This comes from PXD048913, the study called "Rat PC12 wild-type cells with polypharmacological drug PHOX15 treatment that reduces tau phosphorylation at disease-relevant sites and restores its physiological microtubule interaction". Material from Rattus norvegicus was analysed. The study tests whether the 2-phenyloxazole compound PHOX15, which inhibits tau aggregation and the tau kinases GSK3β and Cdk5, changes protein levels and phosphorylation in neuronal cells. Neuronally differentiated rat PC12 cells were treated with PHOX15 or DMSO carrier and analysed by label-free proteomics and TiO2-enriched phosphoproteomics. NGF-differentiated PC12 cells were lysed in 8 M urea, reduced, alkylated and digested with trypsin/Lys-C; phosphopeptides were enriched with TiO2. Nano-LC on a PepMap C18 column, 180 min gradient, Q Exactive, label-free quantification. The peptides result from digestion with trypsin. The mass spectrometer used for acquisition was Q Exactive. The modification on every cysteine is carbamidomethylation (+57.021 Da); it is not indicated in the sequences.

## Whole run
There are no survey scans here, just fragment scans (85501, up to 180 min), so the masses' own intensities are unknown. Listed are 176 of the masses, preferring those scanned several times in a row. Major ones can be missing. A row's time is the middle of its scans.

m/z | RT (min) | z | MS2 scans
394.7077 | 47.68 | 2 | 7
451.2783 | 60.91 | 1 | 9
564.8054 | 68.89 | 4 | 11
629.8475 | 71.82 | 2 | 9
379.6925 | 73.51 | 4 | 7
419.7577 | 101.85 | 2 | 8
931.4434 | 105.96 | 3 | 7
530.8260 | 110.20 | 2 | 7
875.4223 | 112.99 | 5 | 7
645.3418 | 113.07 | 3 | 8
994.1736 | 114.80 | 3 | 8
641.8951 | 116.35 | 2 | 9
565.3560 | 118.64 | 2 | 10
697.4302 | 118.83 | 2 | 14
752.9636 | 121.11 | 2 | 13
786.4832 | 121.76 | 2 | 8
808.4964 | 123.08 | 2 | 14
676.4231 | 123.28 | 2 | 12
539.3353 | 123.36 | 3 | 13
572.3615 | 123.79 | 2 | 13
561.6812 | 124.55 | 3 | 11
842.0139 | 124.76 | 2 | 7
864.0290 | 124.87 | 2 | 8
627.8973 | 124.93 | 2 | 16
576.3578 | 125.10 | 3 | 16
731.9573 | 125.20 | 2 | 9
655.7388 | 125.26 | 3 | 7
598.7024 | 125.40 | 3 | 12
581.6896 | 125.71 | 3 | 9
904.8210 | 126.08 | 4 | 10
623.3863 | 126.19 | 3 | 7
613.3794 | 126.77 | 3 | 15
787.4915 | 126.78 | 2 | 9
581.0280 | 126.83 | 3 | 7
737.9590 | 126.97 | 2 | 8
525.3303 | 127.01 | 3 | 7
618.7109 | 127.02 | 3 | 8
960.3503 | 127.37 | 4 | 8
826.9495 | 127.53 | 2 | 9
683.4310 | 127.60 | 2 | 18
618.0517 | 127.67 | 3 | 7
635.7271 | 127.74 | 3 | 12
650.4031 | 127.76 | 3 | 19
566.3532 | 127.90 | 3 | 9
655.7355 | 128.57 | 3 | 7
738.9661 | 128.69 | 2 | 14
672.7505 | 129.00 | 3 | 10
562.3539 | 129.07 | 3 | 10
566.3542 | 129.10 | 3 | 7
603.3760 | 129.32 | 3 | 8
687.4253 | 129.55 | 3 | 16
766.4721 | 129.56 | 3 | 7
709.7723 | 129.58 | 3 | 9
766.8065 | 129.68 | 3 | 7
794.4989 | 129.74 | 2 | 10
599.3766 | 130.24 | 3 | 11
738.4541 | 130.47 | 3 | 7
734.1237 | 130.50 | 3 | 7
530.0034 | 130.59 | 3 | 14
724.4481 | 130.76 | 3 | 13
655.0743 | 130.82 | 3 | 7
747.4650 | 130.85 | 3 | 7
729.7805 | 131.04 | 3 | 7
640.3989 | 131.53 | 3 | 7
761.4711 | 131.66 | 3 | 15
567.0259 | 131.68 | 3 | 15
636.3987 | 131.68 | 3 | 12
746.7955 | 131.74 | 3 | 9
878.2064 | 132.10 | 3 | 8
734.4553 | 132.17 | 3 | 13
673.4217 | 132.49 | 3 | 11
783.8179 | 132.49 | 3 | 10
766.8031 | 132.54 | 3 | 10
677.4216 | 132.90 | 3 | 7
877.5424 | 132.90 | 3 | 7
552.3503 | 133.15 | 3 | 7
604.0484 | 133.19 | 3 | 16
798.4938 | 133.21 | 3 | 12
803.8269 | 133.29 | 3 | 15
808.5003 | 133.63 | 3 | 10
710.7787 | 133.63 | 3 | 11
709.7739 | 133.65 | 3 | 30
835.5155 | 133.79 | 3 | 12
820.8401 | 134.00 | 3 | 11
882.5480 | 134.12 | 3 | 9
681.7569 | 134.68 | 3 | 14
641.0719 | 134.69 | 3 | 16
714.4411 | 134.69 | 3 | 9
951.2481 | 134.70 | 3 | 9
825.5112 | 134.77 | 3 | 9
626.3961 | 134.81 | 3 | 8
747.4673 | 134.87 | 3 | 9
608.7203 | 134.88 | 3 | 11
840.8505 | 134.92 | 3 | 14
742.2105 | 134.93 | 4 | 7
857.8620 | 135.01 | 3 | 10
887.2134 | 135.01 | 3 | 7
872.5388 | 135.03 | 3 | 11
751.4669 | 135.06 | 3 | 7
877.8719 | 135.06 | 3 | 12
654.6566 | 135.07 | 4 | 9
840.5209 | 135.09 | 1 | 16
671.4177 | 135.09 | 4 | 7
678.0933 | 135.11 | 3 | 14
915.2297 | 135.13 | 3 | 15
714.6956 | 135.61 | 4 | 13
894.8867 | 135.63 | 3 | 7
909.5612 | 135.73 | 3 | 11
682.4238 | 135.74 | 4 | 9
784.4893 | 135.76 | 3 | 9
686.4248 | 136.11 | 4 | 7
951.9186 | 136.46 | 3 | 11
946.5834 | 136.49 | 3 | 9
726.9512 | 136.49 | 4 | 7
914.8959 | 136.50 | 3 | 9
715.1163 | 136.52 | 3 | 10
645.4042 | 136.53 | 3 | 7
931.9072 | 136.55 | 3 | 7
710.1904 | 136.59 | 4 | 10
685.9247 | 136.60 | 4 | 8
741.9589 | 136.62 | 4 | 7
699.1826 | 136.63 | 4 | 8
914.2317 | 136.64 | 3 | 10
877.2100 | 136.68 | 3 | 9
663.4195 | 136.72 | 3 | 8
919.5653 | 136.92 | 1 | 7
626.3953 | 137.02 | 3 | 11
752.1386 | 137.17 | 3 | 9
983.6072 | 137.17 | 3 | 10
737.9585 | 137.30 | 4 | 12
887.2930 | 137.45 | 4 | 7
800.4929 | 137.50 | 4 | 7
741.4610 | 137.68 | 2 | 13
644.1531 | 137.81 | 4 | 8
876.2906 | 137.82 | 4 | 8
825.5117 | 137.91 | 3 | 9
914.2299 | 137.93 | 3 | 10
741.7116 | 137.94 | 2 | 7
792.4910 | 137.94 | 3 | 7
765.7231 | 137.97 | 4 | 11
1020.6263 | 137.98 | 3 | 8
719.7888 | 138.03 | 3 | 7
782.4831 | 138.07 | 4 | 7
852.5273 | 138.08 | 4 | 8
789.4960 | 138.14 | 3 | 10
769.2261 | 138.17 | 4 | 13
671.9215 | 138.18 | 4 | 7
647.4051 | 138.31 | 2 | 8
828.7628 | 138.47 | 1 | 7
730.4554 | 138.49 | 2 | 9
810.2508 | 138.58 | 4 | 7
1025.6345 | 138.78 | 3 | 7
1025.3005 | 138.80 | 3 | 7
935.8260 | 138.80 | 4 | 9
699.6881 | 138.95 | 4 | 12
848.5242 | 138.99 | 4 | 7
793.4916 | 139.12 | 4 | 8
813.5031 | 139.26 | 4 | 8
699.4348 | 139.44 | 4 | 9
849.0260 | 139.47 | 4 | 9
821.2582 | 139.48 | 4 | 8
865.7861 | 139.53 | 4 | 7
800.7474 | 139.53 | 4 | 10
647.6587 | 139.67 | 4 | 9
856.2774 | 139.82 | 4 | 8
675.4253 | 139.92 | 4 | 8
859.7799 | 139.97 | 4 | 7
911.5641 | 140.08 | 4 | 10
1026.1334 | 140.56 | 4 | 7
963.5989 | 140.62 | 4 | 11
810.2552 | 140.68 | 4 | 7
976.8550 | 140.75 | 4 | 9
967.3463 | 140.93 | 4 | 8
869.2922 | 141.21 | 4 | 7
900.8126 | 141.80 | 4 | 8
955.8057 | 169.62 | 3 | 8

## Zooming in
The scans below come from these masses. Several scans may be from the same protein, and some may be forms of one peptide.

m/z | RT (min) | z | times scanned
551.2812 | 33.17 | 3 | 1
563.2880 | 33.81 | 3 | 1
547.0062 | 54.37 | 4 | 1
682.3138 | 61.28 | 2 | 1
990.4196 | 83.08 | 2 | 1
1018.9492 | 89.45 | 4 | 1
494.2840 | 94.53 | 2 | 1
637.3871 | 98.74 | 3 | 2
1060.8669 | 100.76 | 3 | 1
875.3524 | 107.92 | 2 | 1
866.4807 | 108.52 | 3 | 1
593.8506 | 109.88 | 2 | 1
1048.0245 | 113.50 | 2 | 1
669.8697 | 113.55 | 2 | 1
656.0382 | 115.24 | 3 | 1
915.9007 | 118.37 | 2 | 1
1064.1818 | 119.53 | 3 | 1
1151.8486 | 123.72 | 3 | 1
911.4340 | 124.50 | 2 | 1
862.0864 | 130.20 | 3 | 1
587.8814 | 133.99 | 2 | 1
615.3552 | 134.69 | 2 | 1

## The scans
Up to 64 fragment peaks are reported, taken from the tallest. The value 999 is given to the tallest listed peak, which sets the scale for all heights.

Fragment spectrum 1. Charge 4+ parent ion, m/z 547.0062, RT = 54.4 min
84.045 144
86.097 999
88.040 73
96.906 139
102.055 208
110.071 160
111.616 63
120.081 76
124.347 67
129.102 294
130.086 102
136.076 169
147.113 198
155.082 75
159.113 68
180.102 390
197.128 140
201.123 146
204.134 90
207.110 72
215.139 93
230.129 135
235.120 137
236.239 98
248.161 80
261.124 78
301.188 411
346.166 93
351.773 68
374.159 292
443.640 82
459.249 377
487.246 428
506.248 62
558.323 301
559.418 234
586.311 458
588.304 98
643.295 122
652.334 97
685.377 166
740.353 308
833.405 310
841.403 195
Interpretation: RGCLVVEDNDSVTPHEETK
Posterior probability: 90%
Marked peaks:
84.045 144 E-H2O immonium
86.097 999 L/I immonium
88.040 73 D immonium
96.906 139 none
102.055 208 E immonium
110.071 160 H immonium
111.616 63 none
120.081 76 none
124.347 67 none
129.102 294 y1-H2O
130.086 102 y1-NH3
136.076 169 none
147.113 198 y1
155.082 75 none
159.113 68 none
180.102 390 y3-H2O++
197.128 140 none
201.123 146 internal-VT
204.134 90 none
207.110 72 none
215.139 93 none
230.129 135 none
235.120 137 b4-H2O++
236.239 98 none
248.161 80 y2
261.124 78 none
301.188 411 none
346.166 93 a3
351.773 68 none
374.159 292 b3
443.640 82 none
459.249 377 a4
487.246 428 b4
506.248 62 y4
558.323 301 none
559.418 234 none
586.311 458 b5
588.304 98 none
643.295 122 y5
652.334 97 none
685.377 166 b6
740.353 308 y6
833.405 310 none
841.403 195 y7

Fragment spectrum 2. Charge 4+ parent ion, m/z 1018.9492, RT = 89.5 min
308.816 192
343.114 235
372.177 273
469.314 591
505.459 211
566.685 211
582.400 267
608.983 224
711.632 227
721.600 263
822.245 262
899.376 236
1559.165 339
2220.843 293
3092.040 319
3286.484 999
Interpretation: EEISEAEPAGGGSSGDGRPPEESTQEMMEEEEEIPKPK
Posterior probability: 60%
Marked peaks:
308.816 192 none
343.114 235 none
372.177 273 b3
469.314 591 y4
505.459 211 none
566.685 211 none
582.400 267 y5
608.983 224 none
711.632 227 none
721.600 263 none
822.245 262 none
899.376 236 none
1559.165 339 y29++
2220.843 293 none
3092.040 319 none
3286.484 999 none

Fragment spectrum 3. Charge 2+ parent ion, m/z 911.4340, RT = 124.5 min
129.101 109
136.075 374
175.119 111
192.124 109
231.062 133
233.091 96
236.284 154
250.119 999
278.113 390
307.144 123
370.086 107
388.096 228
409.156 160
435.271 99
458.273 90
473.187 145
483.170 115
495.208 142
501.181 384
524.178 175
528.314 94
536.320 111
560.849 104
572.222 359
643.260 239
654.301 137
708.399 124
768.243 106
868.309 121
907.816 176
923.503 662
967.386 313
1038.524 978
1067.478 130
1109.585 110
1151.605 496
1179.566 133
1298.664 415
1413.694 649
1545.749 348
Interpretation: NYMDFLDSQTATFIR
Posterior probability: 90%
Marked peaks:
129.101 109 none
136.075 374 Y immonium
175.119 111 y1
192.124 109 none
231.062 133 none
233.091 96 none
236.284 154 none
250.119 999 a2
278.113 390 b2
307.144 123 none
370.086 107 none
388.096 228 none
409.156 160 b3
435.271 99 y3
458.273 90 none
473.187 145 none
483.170 115 none
495.208 142 none
501.181 384 none
524.178 175 b4
528.314 94 none
536.320 111 y4
560.849 104 none
572.222 359 none
643.260 239 none
654.301 137 none
708.399 124 y6
768.243 106 none
868.309 121 none
907.816 176 none
923.503 662 y8
967.386 313 none
1038.524 978 y9
1067.478 130 none
1109.585 110 none
1151.605 496 y10
1179.566 133 none
1298.664 415 y11
1413.694 649 y12
1545.749 348 none

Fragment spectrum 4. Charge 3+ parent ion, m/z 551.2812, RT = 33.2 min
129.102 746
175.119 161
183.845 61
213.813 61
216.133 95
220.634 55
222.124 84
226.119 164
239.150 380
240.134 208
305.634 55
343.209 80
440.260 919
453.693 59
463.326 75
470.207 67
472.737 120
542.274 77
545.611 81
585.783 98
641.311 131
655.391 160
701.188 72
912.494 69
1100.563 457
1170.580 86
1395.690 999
Interpretation: QKPQEEEQSKPPAR
Posterior probability: 90%
Marked peaks:
129.102 746 none
175.119 161 y1
183.845 61 none
213.813 61 none
216.133 95 internal-SK
220.634 55 y4++
222.124 84 none
226.119 164 internal-PQ
239.150 380 b2-H2O
240.134 208 b2-NH3
305.634 55 none
343.209 80 y3
440.260 919 y4
453.693 59 none
463.326 75 none
470.207 67 none
472.737 120 none
542.274 77 none
545.611 81 parent-NH3+++
585.783 98 y10++
641.311 131 y11-NH3++
655.391 160 y6
701.188 72 none
912.494 69 y8
1100.563 457 none
1170.580 86 y10
1395.690 999 y12

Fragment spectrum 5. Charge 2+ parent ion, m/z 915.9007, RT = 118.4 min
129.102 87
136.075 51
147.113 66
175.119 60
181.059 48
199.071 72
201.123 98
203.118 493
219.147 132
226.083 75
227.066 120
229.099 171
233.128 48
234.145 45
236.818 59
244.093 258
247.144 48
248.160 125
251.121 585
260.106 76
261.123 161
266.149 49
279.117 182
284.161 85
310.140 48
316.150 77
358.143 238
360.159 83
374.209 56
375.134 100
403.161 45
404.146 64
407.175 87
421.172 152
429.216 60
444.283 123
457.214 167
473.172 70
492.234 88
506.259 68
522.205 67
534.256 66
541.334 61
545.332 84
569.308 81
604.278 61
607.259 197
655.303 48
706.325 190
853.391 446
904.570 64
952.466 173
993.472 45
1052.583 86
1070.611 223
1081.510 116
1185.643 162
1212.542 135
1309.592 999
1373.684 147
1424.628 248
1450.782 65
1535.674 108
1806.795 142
Interpretation: FMQDPMEVFVDDETK
Posterior probability: 99%
Marked peaks:
129.102 87 y1-H2O
136.075 51 none
147.113 66 y1
175.119 60 none
181.059 48 none
199.071 72 none
201.123 98 none
203.118 493 none
219.147 132 none
226.083 75 none
227.066 120 none
229.099 171 internal-PM
233.128 48 none
234.145 45 none
236.818 59 none
244.093 258 internal-QD
247.144 48 internal-VF
248.160 125 y2
251.121 585 a2
260.106 76 internal-MQ
261.123 161 none
266.149 49 none
279.117 182 b2
284.161 85 none
310.140 48 none
316.150 77 none
358.143 238 internal-PME
360.159 83 internal-MEV
374.209 56 none
375.134 100 internal-MQD
403.161 45 none
404.146 64 none
407.175 87 b3
421.172 152 none
429.216 60 none
444.283 123 none
457.214 167 internal-PMEV
473.172 70 internal-DPME
492.234 88 y4
506.259 68 none
522.205 67 b4
534.256 66 none
541.334 61 none
545.332 84 none
569.308 81 none
604.278 61 internal-PMEVF
607.259 197 y5
655.303 48 y11++
706.325 190 y6
853.391 446 y7
904.570 64 none
952.466 173 y8
993.472 45 none
1052.583 86 none
1070.611 223 none
1081.510 116 y9
1185.643 162 none
1212.542 135 y10
1309.592 999 y11
1373.684 147 none
1424.628 248 y12
1450.782 65 none
1535.674 108 y13-NH3
1806.795 142 none

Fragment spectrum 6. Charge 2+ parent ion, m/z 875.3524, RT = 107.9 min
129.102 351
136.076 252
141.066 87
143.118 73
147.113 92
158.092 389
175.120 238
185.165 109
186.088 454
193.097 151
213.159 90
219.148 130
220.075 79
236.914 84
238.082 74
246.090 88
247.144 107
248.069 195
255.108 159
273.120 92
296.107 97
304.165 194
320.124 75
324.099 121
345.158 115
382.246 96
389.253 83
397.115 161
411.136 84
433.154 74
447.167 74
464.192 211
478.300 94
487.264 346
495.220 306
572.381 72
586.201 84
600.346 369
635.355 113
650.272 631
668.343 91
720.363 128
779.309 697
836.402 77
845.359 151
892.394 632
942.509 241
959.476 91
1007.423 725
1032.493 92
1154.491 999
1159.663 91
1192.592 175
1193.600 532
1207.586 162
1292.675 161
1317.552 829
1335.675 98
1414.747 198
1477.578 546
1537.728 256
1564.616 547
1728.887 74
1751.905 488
Interpretation: NASCYFDIEWCER
Posterior probability: 99%
Marked peaks:
129.102 351 none
136.076 252 Y immonium
141.066 87 none
143.118 73 none
147.113 92 none
158.092 389 a2
175.120 238 y1
185.165 109 none
186.088 454 b2
193.097 151 none
213.159 90 none
219.148 130 none
220.075 79 internal-SC-CO
236.914 84 none
238.082 74 none
246.090 88 none
247.144 107 none
248.069 195 internal-SC
255.108 159 b3-H2O
273.120 92 b3
296.107 97 internal-CY-CO
304.165 194 y2
320.124 75 none
324.099 121 internal-CY
345.158 115 none
382.246 96 none
389.253 83 none
397.115 161 none
411.136 84 internal-SCY
433.154 74 b4
447.167 74 y3-NH3
464.192 211 y3
478.300 94 none
487.264 346 none
495.220 306 y7-H2O++
572.381 72 none
586.201 84 none
600.346 369 none
635.355 113 none
650.272 631 y4
668.343 91 none
720.363 128 none
779.309 697 y5
836.402 77 none
845.359 151 none
892.394 632 y6
942.509 241 none
959.476 91 none
1007.423 725 y7
1032.493 92 none
1154.491 999 y8
1159.663 91 none
1192.592 175 none
1193.600 532 none
1207.586 162 none
1292.675 161 none
1317.552 829 y9
1335.675 98 none
1414.747 198 none
1477.578 546 y10
1537.728 256 none
1564.616 547 y11
1728.887 74 none
1751.905 488 none

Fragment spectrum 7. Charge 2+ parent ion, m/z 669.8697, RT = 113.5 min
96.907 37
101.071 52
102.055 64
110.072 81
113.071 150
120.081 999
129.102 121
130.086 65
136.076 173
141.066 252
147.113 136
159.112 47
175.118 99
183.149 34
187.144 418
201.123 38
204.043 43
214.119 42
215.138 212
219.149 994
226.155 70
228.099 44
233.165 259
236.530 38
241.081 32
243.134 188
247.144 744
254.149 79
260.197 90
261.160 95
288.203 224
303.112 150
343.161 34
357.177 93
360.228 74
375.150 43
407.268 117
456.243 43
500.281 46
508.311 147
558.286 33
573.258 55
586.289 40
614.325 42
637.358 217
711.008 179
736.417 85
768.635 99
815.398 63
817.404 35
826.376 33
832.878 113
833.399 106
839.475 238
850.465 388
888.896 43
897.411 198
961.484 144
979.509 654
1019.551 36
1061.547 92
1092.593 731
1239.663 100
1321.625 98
Interpretation: VFLENVETFIK
Posterior probability: 99%
Marked peaks:
96.907 37 none
101.071 52 none
102.055 64 E immonium
110.072 81 none
113.071 150 none
120.081 999 F immonium
129.102 121 y1-H2O
130.086 65 y1-NH3
136.076 173 none
141.066 252 none
147.113 136 y1
159.112 47 none
175.118 99 none
183.149 34 none
187.144 418 none
201.123 38 none
204.043 43 none
214.119 42 internal-NV
215.138 212 internal-LE-CO
219.149 994 a2
226.155 70 none
228.099 44 none
233.165 259 internal-FL-CO
236.530 38 none
241.081 32 none
243.134 188 internal-LE
247.144 744 b2
254.149 79 none
260.197 90 y2
261.160 95 internal-FL
288.203 224 none
303.112 150 none
343.161 34 internal-ENV
357.177 93 internal-LEN
360.228 74 b3
375.150 43 none
407.268 117 y3
456.243 43 internal-LENV
500.281 46 none
508.311 147 y4
558.286 33 none
573.258 55 none
586.289 40 b5-NH3
614.325 42 none
637.358 217 y5
711.008 179 none
736.417 85 y6
768.635 99 none
815.398 63 none
817.404 35 none
826.376 33 none
832.878 113 none
833.399 106 none
839.475 238 none
850.465 388 y7
888.896 43 none
897.411 198 none
961.484 144 none
979.509 654 y8
1019.551 36 none
1061.547 92 none
1092.593 731 y9
1239.663 100 y10
1321.625 98 none

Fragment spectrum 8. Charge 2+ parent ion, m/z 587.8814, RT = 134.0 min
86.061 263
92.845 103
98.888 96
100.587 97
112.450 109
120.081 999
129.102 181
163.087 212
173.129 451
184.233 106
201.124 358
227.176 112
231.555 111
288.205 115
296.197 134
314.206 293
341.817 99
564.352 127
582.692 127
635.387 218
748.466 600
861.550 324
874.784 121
Interpretation: SLLLLAYLIR
Posterior probability: 99%
Marked peaks:
86.061 263 none
92.845 103 none
98.888 96 none
100.587 97 none
112.450 109 none
120.081 999 none
129.102 181 none
163.087 212 none
173.129 451 a2
184.233 106 none
201.124 358 b2
227.176 112 internal-LL
231.555 111 none
288.205 115 y2
296.197 134 b3-H2O
314.206 293 b3
341.817 99 none
564.352 127 y4
582.692 127 none
635.387 218 y5
748.466 600 y6
861.550 324 y7
874.784 121 none

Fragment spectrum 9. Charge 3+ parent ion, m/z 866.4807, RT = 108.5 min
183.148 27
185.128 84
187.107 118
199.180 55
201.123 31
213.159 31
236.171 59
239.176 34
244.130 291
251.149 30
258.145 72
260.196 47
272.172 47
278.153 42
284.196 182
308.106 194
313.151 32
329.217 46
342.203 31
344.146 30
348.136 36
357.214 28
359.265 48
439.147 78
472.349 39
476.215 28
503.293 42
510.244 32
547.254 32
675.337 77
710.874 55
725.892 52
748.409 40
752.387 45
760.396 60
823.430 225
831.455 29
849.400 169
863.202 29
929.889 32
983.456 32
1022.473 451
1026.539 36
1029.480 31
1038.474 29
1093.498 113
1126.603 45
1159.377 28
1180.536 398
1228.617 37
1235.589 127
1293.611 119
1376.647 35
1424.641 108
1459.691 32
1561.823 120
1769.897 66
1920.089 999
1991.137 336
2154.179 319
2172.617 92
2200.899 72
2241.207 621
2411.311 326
Interpretation: SVGLSYAPTLLGRPSSDNPNVLVLK
Posterior probability: 90%
Marked peaks:
183.148 27 none
185.128 84 none
187.107 118 b2
199.180 55 none
201.123 31 internal-LS
213.159 31 internal-VL
236.171 59 none
239.176 34 none
244.130 291 b3
251.149 30 none
258.145 72 internal-GLS
260.196 47 y2
272.172 47 none
278.153 42 none
284.196 182 internal-LLG
308.106 194 none
313.151 32 none
329.217 46 a4
342.203 31 none
344.146 30 none
348.136 36 none
357.214 28 b4
359.265 48 y3
439.147 78 none
472.349 39 y4
476.215 28 none
503.293 42 none
510.244 32 none
547.254 32 none
675.337 77 none
710.874 55 none
725.892 52 none
748.409 40 y14++
752.387 45 none
760.396 60 none
823.430 225 none
831.455 29 none
849.400 169 none
863.202 29 none
929.889 32 none
983.456 32 none
1022.473 451 none
1026.539 36 none
1029.480 31 none
1038.474 29 none
1093.498 113 none
1126.603 45 none
1159.377 28 none
1180.536 398 none
1228.617 37 none
1235.589 127 none
1293.611 119 none
1376.647 35 none
1424.641 108 none
1459.691 32 none
1561.823 120 none
1769.897 66 none
1920.089 999 y18
1991.137 336 y19
2154.179 319 y20
2172.617 92 none
2200.899 72 none
2241.207 621 y21
2411.311 326 y23
Likely also present: FCMISAPFCDSQLR (2+, m/z 866.39): b2 308.11, b3 439.15, y4 503.29, y8 1022.47, y10 1180.54

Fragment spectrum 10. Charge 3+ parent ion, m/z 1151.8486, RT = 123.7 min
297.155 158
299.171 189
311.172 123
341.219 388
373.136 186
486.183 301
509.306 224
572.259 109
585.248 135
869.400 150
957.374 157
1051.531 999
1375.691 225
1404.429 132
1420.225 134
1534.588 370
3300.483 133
Interpretation: [+42.0106]-AEQDVENELLDYDEDEEPQVPQESTPAPPK
Posterior probability: 60%
Marked peaks:
297.155 158 none
299.171 189 none
311.172 123 none
341.219 388 y3
373.136 186 internal-EQD
486.183 301 b4
509.306 224 y5
572.259 109 none
585.248 135 b5
869.400 150 none
957.374 157 b8
1051.531 999 y10
1375.691 225 y13
1404.429 132 none
1420.225 134 none
1534.588 370 none
3300.483 133 none

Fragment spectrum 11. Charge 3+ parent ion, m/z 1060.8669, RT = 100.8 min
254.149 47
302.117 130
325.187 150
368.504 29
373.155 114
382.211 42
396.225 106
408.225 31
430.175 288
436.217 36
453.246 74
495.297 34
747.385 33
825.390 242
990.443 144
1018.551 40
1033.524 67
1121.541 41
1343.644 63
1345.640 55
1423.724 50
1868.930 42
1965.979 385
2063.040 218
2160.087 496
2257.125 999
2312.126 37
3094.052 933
Interpretation: [+42.0106]-MQAGPVQAVPPPPPVVTEPKQPNEEEASSK
Posterior probability: 90%
Marked peaks:
254.149 47 internal-GPV
302.117 130 b2
325.187 150 internal-PVQ
368.504 29 none
373.155 114 b3
382.211 42 internal-GPVQ
396.225 106 internal-PVQA
408.225 31 none
430.175 288 b4
436.217 36 none
453.246 74 none
495.297 34 internal-PVQAV
747.385 33 none
825.390 242 b8
990.443 144 y9
1018.551 40 none
1033.524 67 none
1121.541 41 none
1343.644 63 y12
1345.640 55 none
1423.724 50 none
1868.930 42 y17
1965.979 385 y18
2063.040 218 y19
2160.087 496 y20
2257.125 999 y21
2312.126 37 none
3094.052 933 none

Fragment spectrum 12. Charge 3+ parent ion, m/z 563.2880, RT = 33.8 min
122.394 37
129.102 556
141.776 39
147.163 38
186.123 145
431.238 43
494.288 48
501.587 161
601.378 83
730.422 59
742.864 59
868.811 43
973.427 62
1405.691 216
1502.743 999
Interpretation: GKPSSEDEKEAGGLRK
Posterior probability: 90%
Marked peaks:
122.394 37 none
129.102 556 y1-H2O
141.776 39 none
147.163 38 none
186.123 145 b2
431.238 43 none
494.288 48 y9++
501.587 161 y14+++
601.378 83 y6
730.422 59 y7
742.864 59 y14-H2O++
868.811 43 none
973.427 62 none
1405.691 216 y13
1502.743 999 y14

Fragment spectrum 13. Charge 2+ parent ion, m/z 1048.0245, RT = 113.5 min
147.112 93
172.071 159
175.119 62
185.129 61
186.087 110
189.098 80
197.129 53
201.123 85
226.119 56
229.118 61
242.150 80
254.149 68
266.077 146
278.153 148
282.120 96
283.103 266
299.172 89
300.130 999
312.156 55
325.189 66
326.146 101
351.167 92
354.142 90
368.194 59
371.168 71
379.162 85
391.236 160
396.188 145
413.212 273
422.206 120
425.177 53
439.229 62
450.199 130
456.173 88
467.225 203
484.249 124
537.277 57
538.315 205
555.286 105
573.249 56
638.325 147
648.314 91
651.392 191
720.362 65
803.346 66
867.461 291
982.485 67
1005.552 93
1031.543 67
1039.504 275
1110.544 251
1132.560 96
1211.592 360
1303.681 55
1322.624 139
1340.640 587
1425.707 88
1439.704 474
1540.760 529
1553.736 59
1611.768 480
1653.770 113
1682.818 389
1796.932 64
Interpretation: NGQLAATVETAGDSELFLMK
Posterior probability: 99%
Marked peaks:
147.112 93 y1
172.071 159 b2
175.119 62 none
185.129 61 internal-LA
186.087 110 internal-GQ
189.098 80 none
197.129 53 none
201.123 85 internal-TV
226.119 56 none
229.118 61 internal-VE
242.150 80 internal-QL
254.149 68 none
266.077 146 none
278.153 148 y2
282.120 96 b3-H2O
283.103 266 b3-NH3
299.172 89 internal-GQL
300.130 999 b3
312.156 55 none
325.189 66 none
326.146 101 none
351.167 92 none
354.142 90 none
368.194 59 none
371.168 71 none
379.162 85 none
391.236 160 y3
396.188 145 b4-NH3
413.212 273 b4
422.206 120 none
425.177 53 none
439.229 62 none
450.199 130 none
456.173 88 none
467.225 203 b5-NH3
484.249 124 b5
537.277 57 b6-H2O
538.315 205 none
555.286 105 b6
573.249 56 none
638.325 147 b7-H2O
648.314 91 none
651.392 191 y5
720.362 65 y13++
803.346 66 none
867.461 291 y7
982.485 67 y8
1005.552 93 none
1031.543 67 none
1039.504 275 y9
1110.544 251 y10
1132.560 96 none
1211.592 360 y11
1303.681 55 none
1322.624 139 y12-H2O
1340.640 587 y12
1425.707 88 none
1439.704 474 y13
1540.760 529 y14
1553.736 59 none
1611.768 480 y15
1653.770 113 none
1682.818 389 y16
1796.932 64 none

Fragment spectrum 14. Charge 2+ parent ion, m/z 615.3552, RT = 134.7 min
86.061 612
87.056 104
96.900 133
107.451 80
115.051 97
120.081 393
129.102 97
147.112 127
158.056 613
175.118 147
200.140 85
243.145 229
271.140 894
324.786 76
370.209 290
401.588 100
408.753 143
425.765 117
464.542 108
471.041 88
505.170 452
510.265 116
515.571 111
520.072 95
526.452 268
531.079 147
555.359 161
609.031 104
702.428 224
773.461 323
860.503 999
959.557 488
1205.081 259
Interpretation: [+43.0058]-NIVSAFGIIPR
Posterior probability: 90%
Marked peaks:
86.061 612 none
87.056 104 N immonium
96.900 133 none
107.451 80 none
115.051 97 none
120.081 393 F immonium
129.102 97 none
147.112 127 none
158.056 613 b1
175.118 147 y1
200.140 85 none
243.145 229 a2
271.140 894 b2
324.786 76 none
370.209 290 b3
401.588 100 none
408.753 143 none
425.765 117 none
464.542 108 none
471.041 88 none
505.170 452 none
510.265 116 b5-H2O
515.571 111 none
520.072 95 none
526.452 268 none
531.079 147 none
555.359 161 y5
609.031 104 none
702.428 224 y6
773.461 323 y7
860.503 999 y8
959.557 488 y9
1205.081 259 none

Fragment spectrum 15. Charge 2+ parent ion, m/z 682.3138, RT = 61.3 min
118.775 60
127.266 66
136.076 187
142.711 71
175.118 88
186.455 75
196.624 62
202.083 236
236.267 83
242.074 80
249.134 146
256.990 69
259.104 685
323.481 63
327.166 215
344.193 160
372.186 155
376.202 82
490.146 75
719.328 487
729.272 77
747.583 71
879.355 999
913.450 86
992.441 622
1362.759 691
Interpretation: SNGLICGGNGVCR
Posterior probability: 99%
Marked peaks:
118.775 60 none
127.266 66 none
136.076 187 none
142.711 71 none
175.118 88 y1
186.455 75 none
196.624 62 none
202.083 236 b2
236.267 83 none
242.074 80 b3-NH3
249.134 146 none
256.990 69 none
259.104 685 b3
323.481 63 none
327.166 215 none
344.193 160 a4
372.186 155 b4
376.202 82 none
490.146 75 none
719.328 487 y7
729.272 77 none
747.583 71 none
879.355 999 y8
913.450 86 none
992.441 622 y9
1362.759 691 none

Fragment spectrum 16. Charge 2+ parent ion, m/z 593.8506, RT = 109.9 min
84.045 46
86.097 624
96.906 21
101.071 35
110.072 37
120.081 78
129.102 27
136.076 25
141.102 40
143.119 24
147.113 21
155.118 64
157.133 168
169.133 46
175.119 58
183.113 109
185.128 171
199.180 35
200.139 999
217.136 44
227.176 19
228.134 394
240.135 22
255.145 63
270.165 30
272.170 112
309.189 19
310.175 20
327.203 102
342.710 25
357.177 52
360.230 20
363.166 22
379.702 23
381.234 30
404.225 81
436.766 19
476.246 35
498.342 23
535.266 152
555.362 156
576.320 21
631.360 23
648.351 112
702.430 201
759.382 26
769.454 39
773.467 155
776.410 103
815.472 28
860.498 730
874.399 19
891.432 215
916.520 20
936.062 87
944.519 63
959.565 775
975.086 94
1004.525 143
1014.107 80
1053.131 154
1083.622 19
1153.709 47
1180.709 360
Compared with scan 14, the neutral mass is about 43.01 Da lighter. The peaks in common include scan 14's y1, y5, y6, y7, y8 and y9. Moved by the same mass: scan 14's b2 to 228.13, b3 to 327.20.
Interpretation: NIVSAFGIIPR
Posterior probability: 99%
Marked peaks:
84.045 46 none
86.097 624 L/I immonium
96.906 21 none
101.071 35 none
110.072 37 none
120.081 78 F immonium
129.102 27 none
136.076 25 none
141.102 40 none
143.119 24 none
147.113 21 none
155.118 64 none
157.133 168 none
169.133 46 none
175.119 58 y1
183.113 109 none
185.128 171 none
199.180 35 internal-II-CO
200.139 999 a2
217.136 44 none
227.176 19 internal-II
228.134 394 b2
240.135 22 none
255.145 63 y2-NH3
270.165 30 none
272.170 112 y2
309.189 19 b3-H2O
310.175 20 b3-NH3
327.203 102 b3
342.710 25 none
357.177 52 none
360.230 20 none
363.166 22 internal-SAFG
379.702 23 none
381.234 30 none
404.225 81 none
436.766 19 none
476.246 35 none
498.342 23 y4
535.266 152 none
555.362 156 y5
576.320 21 none
631.360 23 none
648.351 112 none
702.430 201 y6
759.382 26 none
769.454 39 none
773.467 155 y7
776.410 103 none
815.472 28 none
860.498 730 y8
874.399 19 none
891.432 215 none
916.520 20 none
936.062 87 none
944.519 63 none
959.565 775 y9
975.086 94 none
1004.525 143 none
1014.107 80 none
1053.131 154 none
1083.622 19 none
1153.709 47 none
1180.709 360 none
Likely also present: ALLDQLMGTAR (2+, m/z 594.82): b2 185.13, y4 404.23, y5 535.27, y6 648.35, y7 776.41, y8 891.43, y9 1004.53

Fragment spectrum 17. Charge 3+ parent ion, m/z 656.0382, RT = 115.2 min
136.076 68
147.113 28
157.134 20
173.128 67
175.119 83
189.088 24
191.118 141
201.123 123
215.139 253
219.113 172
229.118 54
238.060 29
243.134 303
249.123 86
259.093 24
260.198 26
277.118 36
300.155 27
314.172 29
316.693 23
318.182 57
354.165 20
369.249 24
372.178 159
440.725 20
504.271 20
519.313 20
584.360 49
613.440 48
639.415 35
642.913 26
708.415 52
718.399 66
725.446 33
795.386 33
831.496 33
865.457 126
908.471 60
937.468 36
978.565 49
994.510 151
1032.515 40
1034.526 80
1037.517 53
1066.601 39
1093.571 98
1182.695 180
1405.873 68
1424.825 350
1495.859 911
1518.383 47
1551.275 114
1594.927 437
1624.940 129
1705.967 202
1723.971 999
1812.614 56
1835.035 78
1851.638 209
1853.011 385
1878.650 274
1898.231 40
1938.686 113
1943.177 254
Interpretation: LEEVAELVASSLPSPLRR
Posterior probability: 90%
Marked peaks:
136.076 68 none
147.113 28 none
157.134 20 none
173.128 67 internal-SL-CO
175.119 83 y1
189.088 24 none
191.118 141 none
201.123 123 internal-SL
215.139 253 a2
219.113 172 none
229.118 54 internal-EV
238.060 29 none
243.134 303 b2
249.123 86 none
259.093 24 internal-EE
260.198 26 none
277.118 36 none
300.155 27 internal-EVA
314.172 29 internal-AEL
316.693 23 none
318.182 57 none
354.165 20 b3-H2O
369.249 24 none
372.178 159 b3
440.725 20 none
504.271 20 none
519.313 20 none
584.360 49 none
613.440 48 none
639.415 35 none
642.913 26 none
708.415 52 y6-NH3
718.399 66 none
725.446 33 y6
795.386 33 none
831.496 33 none
865.457 126 none
908.471 60 none
937.468 36 none
978.565 49 none
994.510 151 none
1032.515 40 none
1034.526 80 none
1037.517 53 none
1066.601 39 y10-NH3
1093.571 98 none
1182.695 180 y11
1405.873 68 none
1424.825 350 y13
1495.859 911 y14
1518.383 47 none
1551.275 114 none
1594.927 437 y15
1624.940 129 none
1705.967 202 y16-H2O
1723.971 999 y16
1812.614 56 none
1835.035 78 none
1851.638 209 none
1853.011 385 y17
1878.650 274 none
1898.231 40 none
1938.686 113 none
1943.177 254 none
Likely also present: AFVEFLTDEIK (2+, m/z 656.35): y1 147.11, b2 219.11, y2 260.20, b3 318.18, y6 718.40, y8 994.51, y9 1093.57

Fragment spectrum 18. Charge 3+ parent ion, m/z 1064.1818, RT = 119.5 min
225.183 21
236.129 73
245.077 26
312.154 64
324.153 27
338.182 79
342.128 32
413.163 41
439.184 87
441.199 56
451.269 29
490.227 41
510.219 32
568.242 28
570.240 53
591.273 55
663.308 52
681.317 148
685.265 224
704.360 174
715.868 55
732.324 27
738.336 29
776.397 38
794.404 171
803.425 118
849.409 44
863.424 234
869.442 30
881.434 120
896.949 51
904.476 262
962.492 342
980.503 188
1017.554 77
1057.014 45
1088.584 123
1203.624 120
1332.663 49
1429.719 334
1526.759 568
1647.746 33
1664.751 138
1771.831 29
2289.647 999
Interpretation: ISHLDDLSVPVDEEDPPEDALTVLTAEDR
Posterior probability: 99%
Marked peaks:
225.183 21 none
236.129 73 none
245.077 26 internal-DE
312.154 64 internal-PVD
324.153 27 internal-PPE
338.182 79 b3
342.128 32 internal-EDP
413.163 41 internal-PEDA
439.184 87 internal-EDPP
441.199 56 internal-PVDE
451.269 29 b4
490.227 41 y4
510.219 32 internal-PPEDA
568.242 28 none
570.240 53 internal-PVDEE
591.273 55 y5
663.308 52 b6-H2O
681.317 148 b6
685.265 224 internal-PVDEED
704.360 174 y6
715.868 55 none
732.324 27 none
738.336 29 none
776.397 38 b7-H2O
794.404 171 b7
803.425 118 y7
849.409 44 none
863.424 234 b8-H2O
869.442 30 none
881.434 120 b8
896.949 51 none
904.476 262 y8
962.492 342 b9-H2O
980.503 188 b9
1017.554 77 y9
1057.014 45 none
1088.584 123 y10
1203.624 120 y11
1332.663 49 y12
1429.719 334 y13
1526.759 568 y14
1647.746 33 none
1664.751 138 b15
1771.831 29 none
2289.647 999 none

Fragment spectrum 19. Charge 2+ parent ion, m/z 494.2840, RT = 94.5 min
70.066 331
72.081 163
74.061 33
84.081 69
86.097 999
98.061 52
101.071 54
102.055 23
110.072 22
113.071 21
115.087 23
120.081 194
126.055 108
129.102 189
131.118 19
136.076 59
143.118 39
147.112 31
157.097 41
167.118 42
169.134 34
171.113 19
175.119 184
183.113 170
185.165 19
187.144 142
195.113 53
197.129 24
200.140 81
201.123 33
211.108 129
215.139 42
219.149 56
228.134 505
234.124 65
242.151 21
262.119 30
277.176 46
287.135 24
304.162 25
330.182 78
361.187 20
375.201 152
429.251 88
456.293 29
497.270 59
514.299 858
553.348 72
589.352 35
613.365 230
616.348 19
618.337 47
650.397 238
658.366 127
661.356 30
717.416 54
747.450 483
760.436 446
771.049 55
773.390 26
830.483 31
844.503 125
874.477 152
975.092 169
Interpretation: LNFVPLER
Posterior probability: 99%
Marked peaks:
70.066 331 P immonium
72.081 163 V immonium
74.061 33 none
84.081 69 none
86.097 999 L/I immonium
98.061 52 none
101.071 54 none
102.055 23 E immonium
110.072 22 none
113.071 21 none
115.087 23 none
120.081 194 F immonium
126.055 108 none
129.102 189 none
131.118 19 none
136.076 59 none
143.118 39 none
147.112 31 none
157.097 41 none
167.118 42 none
169.134 34 internal-VP-CO
171.113 19 none
175.119 184 y1
183.113 170 none
185.165 19 none
187.144 142 none
195.113 53 none
197.129 24 internal-VP
200.140 81 a2
201.123 33 none
211.108 129 b2-NH3
215.139 42 none
219.149 56 none
228.134 505 b2
234.124 65 internal-NF-CO
242.151 21 none
262.119 30 internal-NF
277.176 46 none
287.135 24 y2-NH3
304.162 25 y2
330.182 78 none
361.187 20 internal-NFV
375.201 152 b3
429.251 88 none
456.293 29 none
497.270 59 y4-NH3
514.299 858 y4
553.348 72 none
589.352 35 none
613.365 230 y5
616.348 19 none
618.337 47 none
650.397 238 none
658.366 127 none
661.356 30 none
717.416 54 none
747.450 483 none
760.436 446 y6
771.049 55 none
773.390 26 none
830.483 31 none
844.503 125 none
874.477 152 y7
975.092 169 none

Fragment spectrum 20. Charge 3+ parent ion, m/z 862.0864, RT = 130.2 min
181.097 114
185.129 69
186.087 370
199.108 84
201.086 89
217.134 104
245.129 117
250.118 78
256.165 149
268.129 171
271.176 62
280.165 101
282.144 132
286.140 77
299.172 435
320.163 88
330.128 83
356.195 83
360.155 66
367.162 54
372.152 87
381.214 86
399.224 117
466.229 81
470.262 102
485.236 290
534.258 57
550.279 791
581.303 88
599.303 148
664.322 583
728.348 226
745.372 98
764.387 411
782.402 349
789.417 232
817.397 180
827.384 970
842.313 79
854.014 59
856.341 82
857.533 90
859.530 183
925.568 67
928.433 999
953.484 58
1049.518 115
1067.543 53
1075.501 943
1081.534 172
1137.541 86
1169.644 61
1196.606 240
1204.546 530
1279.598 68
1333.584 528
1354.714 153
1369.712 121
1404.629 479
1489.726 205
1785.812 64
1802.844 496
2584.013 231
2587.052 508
Interpretation: NAIGEPTVPSTLAEEFTYNPFMR
Posterior probability: 99%
Marked peaks:
181.097 114 internal-PT-H2O
185.129 69 internal-AI
186.087 370 b2
199.108 84 internal-PT
201.086 89 internal-AE
217.134 104 internal-PF-CO
245.129 117 internal-PF
250.118 78 none
256.165 149 none
268.129 171 internal-PST-H2O
271.176 62 a3
280.165 101 none
282.144 132 b3-NH3
286.140 77 internal-PST
299.172 435 b3
320.163 88 none
330.128 83 internal-AEE
356.195 83 b4
360.155 66 none
367.162 54 none
372.152 87 none
381.214 86 none
399.224 117 internal-PSTL
466.229 81 none
470.262 102 internal-PSTLA
485.236 290 b5
534.258 57 none
550.279 791 y4
581.303 88 none
599.303 148 internal-PSTLAE
664.322 583 y5
728.348 226 none
745.372 98 none
764.387 411 b8-H2O
782.402 349 b8
789.417 232 none
817.397 180 none
827.384 970 y6
842.313 79 none
854.014 59 none
856.341 82 none
857.533 90 none
859.530 183 none
925.568 67 none
928.433 999 y7
953.484 58 none
1049.518 115 b11-H2O
1067.543 53 b11
1075.501 943 y8
1081.534 172 none
1137.541 86 none
1169.644 61 none
1196.606 240 none
1204.546 530 y9
1279.598 68 none
1333.584 528 y10
1354.714 153 none
1369.712 121 none
1404.629 479 y11
1489.726 205 none
1785.812 64 y15-NH3
1802.844 496 y15
2584.013 231 none
2587.052 508 none

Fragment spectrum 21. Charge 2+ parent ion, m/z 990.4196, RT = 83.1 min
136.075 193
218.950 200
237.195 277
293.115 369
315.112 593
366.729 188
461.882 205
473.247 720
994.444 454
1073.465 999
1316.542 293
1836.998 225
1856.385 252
Interpretation: YELEEDGAPVCEDPNSR
Posterior probability: 90%
Marked peaks:
136.075 193 Y immonium
218.950 200 none
237.195 277 none
293.115 369 b2
315.112 593 none
366.729 188 none
461.882 205 none
473.247 720 y4
994.444 454 none
1073.465 999 y9
1316.542 293 y12
1836.998 225 none
1856.385 252 none

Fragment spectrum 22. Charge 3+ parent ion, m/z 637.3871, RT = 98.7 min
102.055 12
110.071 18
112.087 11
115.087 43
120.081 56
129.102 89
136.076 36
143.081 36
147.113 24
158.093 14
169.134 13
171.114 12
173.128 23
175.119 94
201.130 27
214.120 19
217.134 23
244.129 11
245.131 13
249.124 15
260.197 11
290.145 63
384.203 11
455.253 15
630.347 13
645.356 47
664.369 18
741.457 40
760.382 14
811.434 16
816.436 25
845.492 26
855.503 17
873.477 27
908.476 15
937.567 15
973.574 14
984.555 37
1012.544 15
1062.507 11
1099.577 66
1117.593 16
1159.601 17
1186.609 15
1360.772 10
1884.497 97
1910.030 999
Interpretation: RIELYGLKPVPGDLVLK
Posterior probability: 90%
Marked peaks:
102.055 12 E immonium
110.071 18 none
112.087 11 R-NH3 immonium
115.087 43 none
120.081 56 none
129.102 89 y1-H2O
136.076 36 Y immonium
143.081 36 none
147.113 24 y1
158.093 14 none
169.134 13 none
171.114 12 none
173.128 23 none
175.119 94 none
201.130 27 none
214.120 19 none
217.134 23 none
244.129 11 none
245.131 13 none
249.124 15 none
260.197 11 y2
290.145 63 none
384.203 11 none
455.253 15 none
630.347 13 none
645.356 47 none
664.369 18 none
741.457 40 y7
760.382 14 none
811.434 16 none
816.436 25 none
845.492 26 b7
855.503 17 none
873.477 27 none
908.476 15 none
937.567 15 y9
973.574 14 b8
984.555 37 none
1012.544 15 none
1062.507 11 none
1099.577 66 none
1117.593 16 none
1159.601 17 none
1186.609 15 none
1360.772 10 none
1884.497 97 none
1910.030 999 none

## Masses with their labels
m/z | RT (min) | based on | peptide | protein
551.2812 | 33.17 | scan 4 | QKPQEEEQSKPPAR | Lig1
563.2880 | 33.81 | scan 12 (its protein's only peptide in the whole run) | GKPSSEDEKEAGGLRK | Slc39a7 (rests on one peptide)
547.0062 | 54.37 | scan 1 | RGCLVVEDNDSVTPHEETK | Pus7
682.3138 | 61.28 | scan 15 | SNGLICGGNGVCR | Itgb1
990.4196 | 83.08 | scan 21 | YELEEDGAPVCEDPNSR | Nrdc
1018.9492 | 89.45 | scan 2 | EEISEAEPAGGGSSGDGRPPEESTQEMMEEEEEIPKPK (uncertain) | Gspt1, if the peptide is right
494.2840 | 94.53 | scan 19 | LNFVPLER | Nrdc
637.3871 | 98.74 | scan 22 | RIELYGLKPVPGDLVLK | Pus7
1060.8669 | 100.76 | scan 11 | [+42.0106]-MQAGPVQAVPPPPPVVTEPKQPNEEEASSK | Sf3a1
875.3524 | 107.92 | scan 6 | NASCYFDIEWCER | Fscn1
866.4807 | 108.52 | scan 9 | SVGLSYAPTLLGRPSSDNPNVLVLK | Slc25a16
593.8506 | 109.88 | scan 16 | NIVSAFGIIPR | Pus7
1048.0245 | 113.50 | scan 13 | NGQLAATVETAGDSELFLMK | Fscn1
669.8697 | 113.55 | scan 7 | VFLENVETFIK | Elp1
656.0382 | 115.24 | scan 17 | LEEVAELVASSLPSPLRR | Ppp4r3a
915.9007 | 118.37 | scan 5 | FMQDPMEVFVDDETK | Ddx39a
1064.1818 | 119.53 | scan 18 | ISHLDDLSVPVDEEDPPEDALTVLTAEDR | Pus7
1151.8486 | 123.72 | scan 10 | [+42.0106]-AEQDVENELLDYDEDEEPQVPQESTPAPPK (uncertain) | Ddx39a, if the peptide is right
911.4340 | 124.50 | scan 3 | NYMDFLDSQTATFIR | Elp1
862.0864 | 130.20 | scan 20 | NAIGEPTVPSTLAEEFTYNPFMR | Hagh
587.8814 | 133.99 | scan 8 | SLLLLAYLIR | Clint1
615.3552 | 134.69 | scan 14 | [+43.0058]-NIVSAFGIIPR | Pus7

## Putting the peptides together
- Scans 1, 14, 16, 18 and 22: 4 peptides of Pseudouridylate synthase 7 homolog (Pus7, A0A8I5ZQ13). These scans cover residues 10-28, 147-175, 464-474 and 496-512 of its 666 residues.
- Scans 3 and 7: 2 peptides of Elongator complex protein 1 (Elp1, Q8VHU4). These scans cover residues 761-771 and 1118-1132 of its 1331 residues.
- Scans 6 and 13: 2 peptides of Fascin (Fscn1, P85845). These scans cover residues 331-343 and 360-379 of its 493 residues.
- Scans 19 and 21: 2 peptides of Nardilysin (Nrdc, P47245). These scans cover residues 892-899 and 1104-1120 of its 1161 residues.